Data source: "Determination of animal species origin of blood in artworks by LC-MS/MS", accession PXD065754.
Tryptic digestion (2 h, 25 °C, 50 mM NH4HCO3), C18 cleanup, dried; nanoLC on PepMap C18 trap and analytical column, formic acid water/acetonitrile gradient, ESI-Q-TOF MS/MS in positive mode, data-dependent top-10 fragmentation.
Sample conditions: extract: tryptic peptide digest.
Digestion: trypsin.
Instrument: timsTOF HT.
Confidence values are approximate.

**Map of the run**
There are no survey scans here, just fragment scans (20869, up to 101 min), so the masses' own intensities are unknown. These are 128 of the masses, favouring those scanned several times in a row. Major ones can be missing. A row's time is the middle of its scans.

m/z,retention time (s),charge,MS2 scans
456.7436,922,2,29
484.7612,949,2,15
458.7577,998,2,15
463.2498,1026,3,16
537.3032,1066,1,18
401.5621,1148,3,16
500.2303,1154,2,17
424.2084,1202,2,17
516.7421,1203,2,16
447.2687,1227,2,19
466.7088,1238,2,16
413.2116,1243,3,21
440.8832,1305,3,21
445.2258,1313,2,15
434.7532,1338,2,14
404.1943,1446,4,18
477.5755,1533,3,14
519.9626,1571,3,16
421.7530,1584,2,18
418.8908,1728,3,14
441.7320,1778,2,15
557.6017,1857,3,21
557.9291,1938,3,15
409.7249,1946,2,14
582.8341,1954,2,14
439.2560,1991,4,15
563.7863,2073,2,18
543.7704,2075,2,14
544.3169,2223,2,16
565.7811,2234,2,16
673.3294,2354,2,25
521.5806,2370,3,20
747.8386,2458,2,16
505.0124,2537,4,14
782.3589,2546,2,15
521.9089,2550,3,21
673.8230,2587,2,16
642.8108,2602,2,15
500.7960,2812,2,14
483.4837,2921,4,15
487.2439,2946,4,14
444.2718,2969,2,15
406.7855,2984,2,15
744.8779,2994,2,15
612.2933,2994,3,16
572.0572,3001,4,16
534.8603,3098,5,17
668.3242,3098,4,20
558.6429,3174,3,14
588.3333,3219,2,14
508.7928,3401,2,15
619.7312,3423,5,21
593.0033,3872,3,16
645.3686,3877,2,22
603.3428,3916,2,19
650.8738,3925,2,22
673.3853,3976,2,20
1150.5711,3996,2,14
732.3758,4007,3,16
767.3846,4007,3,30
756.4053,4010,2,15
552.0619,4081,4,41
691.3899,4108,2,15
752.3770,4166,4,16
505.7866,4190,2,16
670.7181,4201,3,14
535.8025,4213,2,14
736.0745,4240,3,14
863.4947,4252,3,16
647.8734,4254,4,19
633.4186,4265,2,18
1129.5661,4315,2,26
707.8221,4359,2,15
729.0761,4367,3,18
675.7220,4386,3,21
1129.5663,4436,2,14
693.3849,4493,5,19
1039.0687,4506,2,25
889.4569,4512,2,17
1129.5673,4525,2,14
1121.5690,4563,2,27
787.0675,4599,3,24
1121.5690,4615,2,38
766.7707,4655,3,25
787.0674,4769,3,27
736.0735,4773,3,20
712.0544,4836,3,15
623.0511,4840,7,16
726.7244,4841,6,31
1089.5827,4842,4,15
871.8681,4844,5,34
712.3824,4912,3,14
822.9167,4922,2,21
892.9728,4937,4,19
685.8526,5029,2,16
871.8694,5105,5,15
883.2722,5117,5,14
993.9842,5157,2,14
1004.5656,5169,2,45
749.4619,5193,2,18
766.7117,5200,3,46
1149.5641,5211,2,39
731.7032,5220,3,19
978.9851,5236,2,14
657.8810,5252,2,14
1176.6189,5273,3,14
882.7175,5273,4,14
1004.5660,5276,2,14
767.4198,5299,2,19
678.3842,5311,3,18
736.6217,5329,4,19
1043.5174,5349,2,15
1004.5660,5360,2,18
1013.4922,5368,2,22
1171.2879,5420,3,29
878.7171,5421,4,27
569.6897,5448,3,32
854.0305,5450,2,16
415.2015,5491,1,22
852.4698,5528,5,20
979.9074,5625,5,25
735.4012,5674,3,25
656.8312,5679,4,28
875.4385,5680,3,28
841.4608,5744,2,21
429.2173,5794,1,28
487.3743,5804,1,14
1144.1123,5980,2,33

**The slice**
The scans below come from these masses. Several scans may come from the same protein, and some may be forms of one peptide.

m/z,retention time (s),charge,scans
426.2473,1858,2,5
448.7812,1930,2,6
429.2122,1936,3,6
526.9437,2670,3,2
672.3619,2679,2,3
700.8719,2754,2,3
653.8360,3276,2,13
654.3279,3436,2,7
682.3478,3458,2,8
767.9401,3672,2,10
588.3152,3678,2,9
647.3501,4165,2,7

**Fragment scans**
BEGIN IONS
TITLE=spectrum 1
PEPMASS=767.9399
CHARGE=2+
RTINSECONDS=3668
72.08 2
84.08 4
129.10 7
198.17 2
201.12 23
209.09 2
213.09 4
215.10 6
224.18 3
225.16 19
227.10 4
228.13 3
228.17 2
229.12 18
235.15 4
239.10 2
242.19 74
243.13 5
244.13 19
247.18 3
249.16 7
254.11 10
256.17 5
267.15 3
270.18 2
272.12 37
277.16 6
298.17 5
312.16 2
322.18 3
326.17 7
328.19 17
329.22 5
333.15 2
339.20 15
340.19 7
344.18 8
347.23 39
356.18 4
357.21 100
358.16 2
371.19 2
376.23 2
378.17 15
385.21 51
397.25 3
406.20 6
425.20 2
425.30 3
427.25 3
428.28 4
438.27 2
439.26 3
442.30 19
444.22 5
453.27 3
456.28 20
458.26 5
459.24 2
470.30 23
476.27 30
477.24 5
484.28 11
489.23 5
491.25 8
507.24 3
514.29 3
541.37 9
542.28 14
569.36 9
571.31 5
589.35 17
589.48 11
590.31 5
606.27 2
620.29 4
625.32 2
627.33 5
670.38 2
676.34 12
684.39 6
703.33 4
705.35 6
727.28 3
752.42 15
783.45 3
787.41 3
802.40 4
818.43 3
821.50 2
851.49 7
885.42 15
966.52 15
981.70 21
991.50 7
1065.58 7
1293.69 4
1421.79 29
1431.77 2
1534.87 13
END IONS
Putative IDs:
1. LKDLVDVYLETVK - very strong
Source protein: Apolipoprotein A-I (A0A8B9EF00)
Peak annotations:
357.21	b3+
242.19	b2+
347.23	y3+
476.27	y4+
1421.79	y12+
201.12	internal TV
470.30	b4+
456.28	internal KDLV
225.16	b2-NH3+
244.13	internal KD
442.30	a4+
229.12	internal DL
328.19	internal DLV
589.35	y5+
752.42	y6+
966.52	y8+
339.20	b3-H2O+
378.17	internal DVY
1534.87	parent+
541.37	a5+
569.36	b5+
491.25	internal DVYL
344.18	internal LET
129.10	y1-H2O+
1065.58	y9+
340.19	b3-NH3+
326.17	internal LET-H2O
249.16	internal YL-CO
851.49	y7+
684.39	b6+
406.20	internal YLE
215.10	internal VD
277.16	internal YL
458.26	y4-H2O+
329.22	a3+
477.24	internal VDVY
243.13	internal LE
84.08	imm. K-NH3
1293.69	y11+
453.27	b4-NH3+
224.18	b2-H2O+
427.25	internal LVDV
783.45	b7+
507.24	internal YLET
228.17	y2-H2O+
376.23	internal VYL
72.08	imm. V

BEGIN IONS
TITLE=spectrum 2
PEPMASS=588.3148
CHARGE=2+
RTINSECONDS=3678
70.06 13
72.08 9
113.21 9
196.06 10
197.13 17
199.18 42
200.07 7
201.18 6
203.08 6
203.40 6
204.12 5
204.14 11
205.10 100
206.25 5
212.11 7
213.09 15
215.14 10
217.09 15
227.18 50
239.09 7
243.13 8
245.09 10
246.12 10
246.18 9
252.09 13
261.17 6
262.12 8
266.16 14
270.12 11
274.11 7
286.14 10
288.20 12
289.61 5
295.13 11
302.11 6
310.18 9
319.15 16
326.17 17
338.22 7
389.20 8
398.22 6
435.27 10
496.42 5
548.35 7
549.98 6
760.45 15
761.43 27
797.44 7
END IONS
Putative IDs:
1. GFNPPDLFIR - strong
Source protein: Ig-like domain-containing protein (A0A8B9E2K2)
Peak annotations:
205.10	b2+
326.17	internal PDL
760.45	y6+
70.06	imm. P
288.20	y2+
435.27	y3+
548.35	y4+
302.11	b3-NH3+

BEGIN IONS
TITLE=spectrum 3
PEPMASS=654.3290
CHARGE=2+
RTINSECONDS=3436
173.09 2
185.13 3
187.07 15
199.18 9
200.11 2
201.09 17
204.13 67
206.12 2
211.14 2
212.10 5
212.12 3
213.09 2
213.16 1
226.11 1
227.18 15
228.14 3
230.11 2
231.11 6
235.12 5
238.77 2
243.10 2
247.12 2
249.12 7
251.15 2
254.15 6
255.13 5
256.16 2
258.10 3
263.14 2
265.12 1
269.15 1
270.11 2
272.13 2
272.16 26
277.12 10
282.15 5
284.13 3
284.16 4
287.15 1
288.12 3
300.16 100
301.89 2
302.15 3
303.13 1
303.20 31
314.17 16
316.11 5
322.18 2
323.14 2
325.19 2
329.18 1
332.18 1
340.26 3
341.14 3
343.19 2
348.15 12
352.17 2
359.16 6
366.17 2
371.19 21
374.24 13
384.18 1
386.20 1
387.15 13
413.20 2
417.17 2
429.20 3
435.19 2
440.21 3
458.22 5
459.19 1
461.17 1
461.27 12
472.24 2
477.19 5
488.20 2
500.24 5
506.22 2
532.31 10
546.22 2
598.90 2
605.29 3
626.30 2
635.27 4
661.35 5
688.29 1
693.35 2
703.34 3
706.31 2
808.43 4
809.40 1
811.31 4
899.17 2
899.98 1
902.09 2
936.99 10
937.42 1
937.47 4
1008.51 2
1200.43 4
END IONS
Putative IDs:
1. DAIAQ(deam)FEASAVGK - very strong
Source protein: Apolipoprotein A-I (A0A8B9EF00)
Peak annotations:
300.16	b3+
204.13	y2+
303.20	y3+
272.16	a3+
371.19	b4+
201.09	internal AQ(deam)
314.17	internal IAQ(deam)
187.07	b2+
374.24	y4+
461.27	y5+
348.15	internal AQ(deam)F
277.12	internal Q(deam)F
532.31	y6+
359.16	internal EASA
661.35	y7+
282.15	b3-H2O+
500.24	b5+
477.19	internal AQ(deam)FE
212.10	internal ASA-H2O
808.43	y8+
937.47	y9+
228.14	internal AVG
288.12	internal EAS
1008.51	y10+
472.24	a5+
322.18	y7-H2O++
230.11	internal ASA
256.16	internal AIA
435.19	internal FEAS
329.18	internal ASAV

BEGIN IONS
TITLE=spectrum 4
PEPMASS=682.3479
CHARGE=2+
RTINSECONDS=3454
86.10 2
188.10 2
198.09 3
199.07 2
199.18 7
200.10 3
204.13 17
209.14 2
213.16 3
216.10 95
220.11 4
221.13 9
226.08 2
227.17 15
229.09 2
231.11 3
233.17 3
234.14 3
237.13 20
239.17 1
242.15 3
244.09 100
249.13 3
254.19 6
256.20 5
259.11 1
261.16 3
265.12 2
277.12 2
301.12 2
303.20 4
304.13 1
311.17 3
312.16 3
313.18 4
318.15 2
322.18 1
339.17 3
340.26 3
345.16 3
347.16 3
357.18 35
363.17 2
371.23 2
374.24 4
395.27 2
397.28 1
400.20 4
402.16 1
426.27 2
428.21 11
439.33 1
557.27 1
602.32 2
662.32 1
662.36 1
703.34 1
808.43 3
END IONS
Against scan 3, the neutral mass is about 56.04 Da heavier. Recurring here: scan 3's y2+, y3+, y4+ and y8+.
Putative IDs:
1. (cam)-DAIAQFEASAVGK - moderate
2. D(cam)AIAQFEASAVGK - very weak
Source protein: Apolipoprotein A-I (A0A8B9EF00), if the peptide is right
Peak annotations under the best match:
244.09	b2+
216.10	a2+
357.18	b3+
204.13	y2+
428.21	b4+
374.24	y4+
303.20	y3+
200.10	internal AQ
339.17	b3-H2O+
808.43	y8+
226.08	b2-H2O+
86.10	imm. L/I
703.34	b6+

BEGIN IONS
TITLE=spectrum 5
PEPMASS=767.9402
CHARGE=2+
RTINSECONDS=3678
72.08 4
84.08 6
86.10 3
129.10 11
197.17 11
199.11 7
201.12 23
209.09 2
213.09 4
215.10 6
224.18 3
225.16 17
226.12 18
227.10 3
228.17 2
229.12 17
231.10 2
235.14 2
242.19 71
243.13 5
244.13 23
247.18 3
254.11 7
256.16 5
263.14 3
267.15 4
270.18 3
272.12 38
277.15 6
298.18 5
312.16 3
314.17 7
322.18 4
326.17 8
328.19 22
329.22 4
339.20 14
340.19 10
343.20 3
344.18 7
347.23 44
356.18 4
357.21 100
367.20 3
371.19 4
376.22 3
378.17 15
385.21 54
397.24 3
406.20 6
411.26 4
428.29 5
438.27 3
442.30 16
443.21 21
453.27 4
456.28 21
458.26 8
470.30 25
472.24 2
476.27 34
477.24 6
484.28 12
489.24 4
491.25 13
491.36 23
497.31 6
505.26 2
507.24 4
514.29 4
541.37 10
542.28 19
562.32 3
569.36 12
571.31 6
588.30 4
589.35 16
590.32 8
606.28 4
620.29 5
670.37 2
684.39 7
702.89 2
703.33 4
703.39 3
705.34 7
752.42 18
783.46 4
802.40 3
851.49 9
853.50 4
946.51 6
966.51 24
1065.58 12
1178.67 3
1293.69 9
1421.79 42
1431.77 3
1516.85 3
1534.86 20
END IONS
The same precursor as scan 1 and at about the same time. Recurring here: scan 1's y4+, y5+, y6+, y7+, y8+, y9+, y11+ and y12+.
Putative IDs:
1. LKDLVDVYLETVK - very strong
Source protein: Apolipoprotein A-I (A0A8B9EF00)
Peak annotations:
357.21	b3+
242.19	b2+
347.23	y3+
1421.79	y12+
476.27	y4+
470.30	b4+
966.51	y8+
201.12	internal TV
244.13	internal KD
328.19	internal DLV
443.21	internal DLVD
456.28	internal KDLV
1534.86	parent+
752.42	y6+
225.16	b2-NH3+
229.12	internal DL
442.30	a4+
589.35	y5+
378.17	internal DVY
339.20	b3-H2O+
491.25	internal DVYL
569.36	b5+
1065.58	y9+
129.10	y1-H2O+
541.37	a5+
851.49	y7+
1293.69	y11+
458.26	y4-H2O+
326.17	internal LET-H2O
684.39	b6+
344.18	internal LET
314.17	internal VDV
277.15	internal YL
946.51	b8+
477.24	internal VDVY
84.08	imm. K-NH3
406.20	internal YLE
215.10	internal VD
243.13	internal LE
329.22	a3+
453.27	b4-NH3+
507.24	internal YLET
783.46	b7+
72.08	imm. V
213.09	internal ET-H2O
86.10	imm. L/I
263.14	internal VY
376.22	internal VYL
224.18	b2-H2O+
703.39	y12-NH3++ iso1
1178.67	y10+
231.10	internal ET
228.17	y2-H2O+
702.89	y12-NH3++
235.14	internal VY-CO

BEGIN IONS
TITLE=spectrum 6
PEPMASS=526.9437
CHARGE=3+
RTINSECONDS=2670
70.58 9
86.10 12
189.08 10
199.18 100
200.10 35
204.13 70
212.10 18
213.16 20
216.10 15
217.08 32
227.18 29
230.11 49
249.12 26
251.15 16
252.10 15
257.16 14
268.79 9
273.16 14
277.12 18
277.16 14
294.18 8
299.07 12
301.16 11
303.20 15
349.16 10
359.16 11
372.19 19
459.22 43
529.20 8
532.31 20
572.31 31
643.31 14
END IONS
Relative to scan 3, the neutral mass is about 271.17 Da heavier. Recurring here: that scan's y2+, y3+ and y6+.
Putative IDs:
1. SGKDAIAQFEASAVGK - moderate
Source protein: Apolipoprotein A-I (A0A8B9EF00), if the peptide is right
Peak annotations:
204.13	y2+
459.22	b5+
572.31	b6+
532.31	y6+
303.20	y3+
273.16	b3+
86.10	imm. L/I
359.16	internal EASA

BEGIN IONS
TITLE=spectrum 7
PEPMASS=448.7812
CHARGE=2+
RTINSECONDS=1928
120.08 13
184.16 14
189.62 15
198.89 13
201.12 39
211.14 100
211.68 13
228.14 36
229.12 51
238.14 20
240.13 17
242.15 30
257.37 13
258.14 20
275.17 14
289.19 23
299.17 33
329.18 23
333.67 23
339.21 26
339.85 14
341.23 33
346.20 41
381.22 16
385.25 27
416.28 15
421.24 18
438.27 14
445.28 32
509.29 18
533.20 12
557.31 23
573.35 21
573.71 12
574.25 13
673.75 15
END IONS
Putative IDs:
1. LPLQVAQK - strong
Source protein: Ig-like domain-containing protein (A0A8B9E2K2)
Peak annotations:
211.14	b2+
346.20	y3+
299.17	internal QVA
445.28	y4+
329.18	y3-NH3+
258.14	y2-NH3+
275.17	y2+

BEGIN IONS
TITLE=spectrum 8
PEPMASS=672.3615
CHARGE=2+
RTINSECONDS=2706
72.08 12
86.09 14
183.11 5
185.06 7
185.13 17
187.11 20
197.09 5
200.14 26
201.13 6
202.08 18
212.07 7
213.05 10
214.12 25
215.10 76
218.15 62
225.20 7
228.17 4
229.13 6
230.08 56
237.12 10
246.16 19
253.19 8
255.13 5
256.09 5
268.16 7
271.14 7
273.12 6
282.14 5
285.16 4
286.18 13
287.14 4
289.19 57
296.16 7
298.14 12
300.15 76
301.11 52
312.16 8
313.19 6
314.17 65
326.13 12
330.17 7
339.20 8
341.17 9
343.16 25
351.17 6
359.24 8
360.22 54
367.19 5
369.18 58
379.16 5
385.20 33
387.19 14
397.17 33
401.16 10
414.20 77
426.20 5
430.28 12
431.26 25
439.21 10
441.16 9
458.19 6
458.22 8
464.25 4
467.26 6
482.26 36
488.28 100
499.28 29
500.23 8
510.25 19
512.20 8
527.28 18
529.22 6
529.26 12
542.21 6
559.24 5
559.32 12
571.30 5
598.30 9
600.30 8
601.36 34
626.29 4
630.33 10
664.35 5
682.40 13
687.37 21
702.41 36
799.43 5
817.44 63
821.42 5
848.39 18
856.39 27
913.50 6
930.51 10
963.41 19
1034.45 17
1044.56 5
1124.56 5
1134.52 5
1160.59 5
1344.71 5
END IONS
Putative IDs:
1. LADNLDTLGAAAAK - very strong
Source protein: Apolipoprotein A-I (A0A8B9EF00)
Peak annotations:
488.28	y6+
414.20	b4+
300.15	b3+
817.44	y9+
218.15	y2+
289.19	y3+
230.08	internal DN
360.22	y4+
301.11	internal ADN
702.41	y8+
601.36	y7+
397.17	b4-NH3+
499.28	a5+
200.14	y2-H2O+
214.12	internal AAA
431.26	y5+
343.16	internal DNL
510.25	b5-NH3+
527.28	b5+
202.08	internal DN-CO
185.13	b2+
387.19	internal DTLG
86.09	imm. L/I
930.51	y10+
330.17	internal LDT
271.14	internal GAAA
458.19	internal DNLD
913.50	y10-NH3+
313.19	internal LGAA
282.14	b3-H2O+
799.43	y9-H2O+
1044.56	y11+
285.16	internal AAAA

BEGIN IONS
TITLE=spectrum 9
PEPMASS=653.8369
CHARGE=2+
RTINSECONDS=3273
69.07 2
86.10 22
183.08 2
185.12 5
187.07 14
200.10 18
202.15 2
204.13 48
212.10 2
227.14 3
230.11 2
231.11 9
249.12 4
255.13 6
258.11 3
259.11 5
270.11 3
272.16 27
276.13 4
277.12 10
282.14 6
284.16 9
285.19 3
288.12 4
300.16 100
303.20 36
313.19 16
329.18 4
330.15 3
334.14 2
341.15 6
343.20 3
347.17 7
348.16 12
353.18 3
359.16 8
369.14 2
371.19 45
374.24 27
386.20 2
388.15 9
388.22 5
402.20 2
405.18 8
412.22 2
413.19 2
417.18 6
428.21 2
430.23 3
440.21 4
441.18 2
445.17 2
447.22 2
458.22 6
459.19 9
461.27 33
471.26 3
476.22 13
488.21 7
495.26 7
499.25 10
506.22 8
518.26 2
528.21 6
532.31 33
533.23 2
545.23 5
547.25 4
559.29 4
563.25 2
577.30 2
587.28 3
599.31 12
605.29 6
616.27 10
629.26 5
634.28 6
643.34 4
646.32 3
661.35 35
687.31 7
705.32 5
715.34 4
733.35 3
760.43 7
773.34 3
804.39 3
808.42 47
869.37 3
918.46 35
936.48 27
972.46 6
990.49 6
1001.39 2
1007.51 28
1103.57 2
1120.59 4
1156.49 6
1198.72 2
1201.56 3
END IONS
Relative to scan 3, this peptide measures about 0.98 Da lighter. The peaks in common include scan 3's b4+, y2+, y3+, y4+, y5+, y6+, y7+ and y8+. Moved by the same mass: that scan's b5+ to 499.25, y9+ to 936.48, y10+ to 1007.51.
Putative IDs:
1. DAIAQFEASAVGK - very strong
Source protein: Apolipoprotein A-I (A0A8B9EF00)
Peak annotations:
300.16	b3+
204.13	y2+
808.42	y8+
371.19	b4+
303.20	y3+
661.35	y7+
918.46	y9-H2O+
461.27	y5+
532.31	y6+
1007.51	y10+
272.16	a3+
374.24	y4+
936.48	y9+
86.10	imm. L/I
200.10	internal AQ
313.19	internal IAQ
187.07	b2+
476.22	internal AQFE
348.16	internal FEA
277.12	internal FE
499.25	b5+
359.16	internal EASA
405.18	internal QFE
347.17	internal AQF
990.49	y10-NH3+
282.14	b3-H2O+
259.11	internal FE-H2O
643.34	y7-H2O+
329.18	internal ASAV
288.12	internal EAS
249.12	internal FE-CO
276.13	internal QF
1120.59	y11+
646.32	b6+
270.11	internal EAS-H2O
471.26	a5+
285.19	y3-H2O+
343.20	a4+
230.11	internal ASA
212.10	internal ASA-H2O
1103.57	y11-NH3+

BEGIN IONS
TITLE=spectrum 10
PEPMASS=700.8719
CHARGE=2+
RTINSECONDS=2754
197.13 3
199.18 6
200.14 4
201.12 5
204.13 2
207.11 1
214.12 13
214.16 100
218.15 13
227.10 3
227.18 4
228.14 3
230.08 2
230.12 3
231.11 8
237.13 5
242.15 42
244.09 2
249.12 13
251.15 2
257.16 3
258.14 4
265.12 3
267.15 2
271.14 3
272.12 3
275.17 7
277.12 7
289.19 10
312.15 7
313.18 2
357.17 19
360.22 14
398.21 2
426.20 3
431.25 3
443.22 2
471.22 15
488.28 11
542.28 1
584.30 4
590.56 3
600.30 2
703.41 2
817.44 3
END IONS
Compared with scan 8, the neutral mass is about 57.02 Da heavier. Recurring here: scan 8's y2+, y3+, y4+, y6+ and y9+. Shifted by that mass: scan 8's b2+ to 242.15, b3+ to 357.17, b4+ to 471.22, b5+ to 584.30.
Putative IDs:
1. (cam)-LADNLDTLGAAAAK - moderate
Source protein: Apolipoprotein A-I (A0A8B9EF00), if the peptide is right
Peak annotations:
214.16	a2+
242.15	b2+
357.17	b3+
471.22	b4+
360.22	y4+
214.12	internal AAA
218.15	y2+
488.28	y6+
289.19	y3+
201.12	y2-NH3+
584.30	b5+
200.14	y2-H2O+
271.14	internal GAAA
817.44	y9+
228.14	internal NL
230.08	internal DN
443.22	a4+

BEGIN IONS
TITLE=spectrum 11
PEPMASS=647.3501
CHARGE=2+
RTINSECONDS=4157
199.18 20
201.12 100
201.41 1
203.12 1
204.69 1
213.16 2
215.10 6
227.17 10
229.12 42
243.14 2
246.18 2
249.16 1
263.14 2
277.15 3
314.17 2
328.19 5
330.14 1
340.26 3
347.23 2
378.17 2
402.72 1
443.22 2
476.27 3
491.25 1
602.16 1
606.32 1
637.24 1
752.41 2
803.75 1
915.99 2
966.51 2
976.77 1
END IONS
Compared with scan 1, this peptide measures about 241.18 Da lighter. Recurring here: scan 1's y3+, y4+, y6+ and y8+. Shifted by that mass: that scan's b4+ to 229.12 (b2+ here), b5+ to 328.19 (b3+ here), b6+ to 443.22 (b4+ here).
Putative IDs:
1. DLVDVYLETVK - very strong
Source protein: Apolipoprotein A-I (A0A8B9EF00)
Peak annotations:
201.12	a2+
229.12	b2+
215.10	internal VD
328.19	b3+
476.27	y4+
277.15	internal YL
347.23	y3+
246.18	y2+
966.51	y8+
378.17	internal DVY
443.22	b4+
213.16	internal LV
752.41	y6+
249.16	internal YL-CO

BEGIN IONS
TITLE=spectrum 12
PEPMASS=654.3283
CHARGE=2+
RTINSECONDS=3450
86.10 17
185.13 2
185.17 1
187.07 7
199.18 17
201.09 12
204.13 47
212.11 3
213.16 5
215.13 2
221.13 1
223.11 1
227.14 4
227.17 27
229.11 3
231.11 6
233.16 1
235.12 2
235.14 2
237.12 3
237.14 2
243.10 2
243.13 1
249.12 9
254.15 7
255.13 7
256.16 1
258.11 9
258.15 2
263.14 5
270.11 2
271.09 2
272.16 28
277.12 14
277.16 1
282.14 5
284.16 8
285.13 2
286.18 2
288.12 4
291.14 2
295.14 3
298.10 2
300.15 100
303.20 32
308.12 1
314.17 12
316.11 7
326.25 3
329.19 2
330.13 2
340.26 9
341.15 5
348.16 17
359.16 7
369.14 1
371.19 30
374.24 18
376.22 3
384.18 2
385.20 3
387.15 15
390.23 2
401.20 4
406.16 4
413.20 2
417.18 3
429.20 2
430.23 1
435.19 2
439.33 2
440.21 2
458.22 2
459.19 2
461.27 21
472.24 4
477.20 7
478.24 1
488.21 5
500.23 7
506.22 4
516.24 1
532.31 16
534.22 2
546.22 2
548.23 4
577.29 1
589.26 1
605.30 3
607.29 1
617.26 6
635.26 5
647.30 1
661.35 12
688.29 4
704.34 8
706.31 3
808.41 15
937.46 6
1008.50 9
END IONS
Same precursor as scan 3 and at about the same time. Shared peaks include that scan's y3+, y4+, y5+, y6+, y7+, y8+, y9+ and y10+.
Putative IDs:
1. DAIAQ(deam)FEASAVGK - very strong
Source protein: Apolipoprotein A-I (A0A8B9EF00)
Peak annotations:
300.15	b3+
204.13	y2+
303.20	y3+
371.19	b4+
272.16	a3+
461.27	y5+
374.24	y4+
86.10	imm. L/I
348.16	internal AQ(deam)F
532.31	y6+
808.41	y8+
277.12	internal Q(deam)F
314.17	internal IAQ(deam)
661.35	y7+
201.09	internal AQ(deam)
1008.50	y10+
249.12	internal Q(deam)F-CO
359.16	internal EASA
187.07	b2+
477.20	internal AQ(deam)FE
500.23	b5+
937.46	y9+
282.14	b3-H2O+
472.24	a5+
406.16	internal Q(deam)FE
288.12	internal EAS
185.13	internal AI
286.18	y3-NH3+
258.15	y6-NH3++
256.16	internal AIA
647.30	b6+

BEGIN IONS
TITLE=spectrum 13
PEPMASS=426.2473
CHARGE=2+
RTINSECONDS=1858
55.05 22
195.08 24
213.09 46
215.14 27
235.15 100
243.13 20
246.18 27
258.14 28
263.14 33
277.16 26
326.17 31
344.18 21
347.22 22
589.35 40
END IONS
Putative IDs: no reliable match

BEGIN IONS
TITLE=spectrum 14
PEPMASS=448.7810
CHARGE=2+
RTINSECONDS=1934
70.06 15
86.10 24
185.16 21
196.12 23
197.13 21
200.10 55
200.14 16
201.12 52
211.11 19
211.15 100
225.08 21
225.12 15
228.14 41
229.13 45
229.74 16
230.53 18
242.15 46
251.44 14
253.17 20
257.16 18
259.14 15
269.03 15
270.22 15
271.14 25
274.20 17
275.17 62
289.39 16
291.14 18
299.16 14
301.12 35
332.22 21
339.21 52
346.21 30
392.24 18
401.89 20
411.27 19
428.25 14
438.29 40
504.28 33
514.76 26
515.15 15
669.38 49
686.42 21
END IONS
Same precursor as scan 7 and at about the same time. Recurring here: that scan's b2+, y2+ and y3+.
Putative IDs:
1. LPLQVAQK - strong
Source protein: Ig-like domain-containing protein (A0A8B9E2K2)
Peak annotations:
211.15	b2+
275.17	y2+
339.21	internal PLQ
669.38	y6-NH3+
346.21	y3+
86.10	imm. L/I
686.42	y6+
257.16	y2-H2O+
392.24	y7++
70.06	imm. P
428.25	y4-NH3+

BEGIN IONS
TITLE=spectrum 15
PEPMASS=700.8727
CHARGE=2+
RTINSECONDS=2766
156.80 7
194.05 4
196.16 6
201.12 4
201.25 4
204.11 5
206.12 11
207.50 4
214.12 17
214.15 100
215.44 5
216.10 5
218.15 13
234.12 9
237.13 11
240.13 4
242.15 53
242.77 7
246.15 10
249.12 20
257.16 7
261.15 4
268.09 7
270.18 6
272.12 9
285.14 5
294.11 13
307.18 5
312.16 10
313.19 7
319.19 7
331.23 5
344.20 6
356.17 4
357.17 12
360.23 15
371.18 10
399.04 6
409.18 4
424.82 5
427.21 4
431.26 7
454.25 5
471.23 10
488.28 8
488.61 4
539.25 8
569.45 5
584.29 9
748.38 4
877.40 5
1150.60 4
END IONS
Against scan 8, this peptide measures about 57.02 Da heavier. Recurring here: that scan's y2+, y4+, y5+ and y6+. Shifted by that mass: that scan's b2+ to 242.15, b3+ to 357.17, b4+ to 471.23, b5+ to 584.29.
Putative IDs:
1. (cam)-LADNLDTLGAAAAK - moderate
Source protein: Apolipoprotein A-I (A0A8B9EF00), if the peptide is right
Peak annotations:
214.15	a2+
242.15	b2+
360.23	y4+
218.15	y2+
357.17	b3+
471.23	b4+
584.29	b5+
488.28	y6+
431.26	y5+
313.19	internal LGAA
201.12	y2-NH3+

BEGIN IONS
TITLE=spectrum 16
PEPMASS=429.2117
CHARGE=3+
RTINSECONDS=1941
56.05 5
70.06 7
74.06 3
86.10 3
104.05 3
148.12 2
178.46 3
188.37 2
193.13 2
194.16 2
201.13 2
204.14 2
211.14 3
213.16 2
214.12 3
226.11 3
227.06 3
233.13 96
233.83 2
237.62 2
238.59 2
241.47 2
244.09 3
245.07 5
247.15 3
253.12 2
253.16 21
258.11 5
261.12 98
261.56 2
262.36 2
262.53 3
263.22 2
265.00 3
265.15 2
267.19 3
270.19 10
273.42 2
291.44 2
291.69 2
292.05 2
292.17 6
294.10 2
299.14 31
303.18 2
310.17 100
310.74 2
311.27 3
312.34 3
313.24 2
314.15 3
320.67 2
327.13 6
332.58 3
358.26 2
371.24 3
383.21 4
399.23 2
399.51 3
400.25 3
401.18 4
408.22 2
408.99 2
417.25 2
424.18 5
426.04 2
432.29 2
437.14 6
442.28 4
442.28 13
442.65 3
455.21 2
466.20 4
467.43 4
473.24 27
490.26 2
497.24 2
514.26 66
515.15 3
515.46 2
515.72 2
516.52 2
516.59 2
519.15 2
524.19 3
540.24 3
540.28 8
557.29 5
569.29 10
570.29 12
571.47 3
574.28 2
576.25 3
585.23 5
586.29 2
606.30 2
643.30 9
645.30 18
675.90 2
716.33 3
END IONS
Putative IDs:
1. LREDMAPYYK - very strong
Source protein: Apolipoprotein A-I (A0A8B9EF00)
Peak annotations:
310.17	y2+
514.26	b4+
473.24	y3+
253.16	b2-NH3+
645.30	b5+
570.29	y4+
270.19	b2+
70.06	imm. P
424.18	internal PYY
716.33	b6+
86.10	imm. L/I
104.05	imm. M
314.15	b5-H2O++
371.24	a3+
399.23	b3+
497.24	b4-NH3+

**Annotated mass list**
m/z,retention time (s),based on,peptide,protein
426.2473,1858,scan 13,unassigned,-
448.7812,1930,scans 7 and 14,LPLQVAQK,Ig-like domain-containing protein (A0A8B9E2K2)
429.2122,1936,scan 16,LREDMAPYYK,Apolipoprotein A-I (A0A8B9EF00)
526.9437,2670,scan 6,SGKDAIAQFEASAVGK (uncertain),"Apolipoprotein A-I (A0A8B9EF00), if the peptide is right"
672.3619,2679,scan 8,LADNLDTLGAAAAK,Apolipoprotein A-I (A0A8B9EF00)
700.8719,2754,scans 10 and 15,(cam)-LADNLDTLGAAAAK (uncertain),"Apolipoprotein A-I (A0A8B9EF00), if the peptide is right"
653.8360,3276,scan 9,DAIAQFEASAVGK,Apolipoprotein A-I (A0A8B9EF00)
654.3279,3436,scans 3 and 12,DAIAQ(deam)FEASAVGK,Apolipoprotein A-I (A0A8B9EF00)
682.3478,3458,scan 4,(cam)-DAIAQFEASAVGK (uncertain),"Apolipoprotein A-I (A0A8B9EF00), if the peptide is right"
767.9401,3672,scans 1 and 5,LKDLVDVYLETVK,Apolipoprotein A-I (A0A8B9EF00)
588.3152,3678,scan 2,GFNPPDLFIR,Ig-like domain-containing protein (A0A8B9E2K2)
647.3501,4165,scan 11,DLVDVYLETVK,Apolipoprotein A-I (A0A8B9EF00)

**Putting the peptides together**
- Scans 1, 3, 5, 8, 9, 11, 12 and 16: 5 peptides of Apolipoprotein A-I (A0A8B9EF00). These scans cover residues 40-52, 57-69 and 75-98 of its 270 residues. Scans 4, 6, 10 and 15 may belong here too.
- Scans 2, 7 and 14: 2 peptides of Ig-like domain-containing protein (A0A8B9E2K2). These scans cover residues 30-39 and 95-102 of its 128 residues.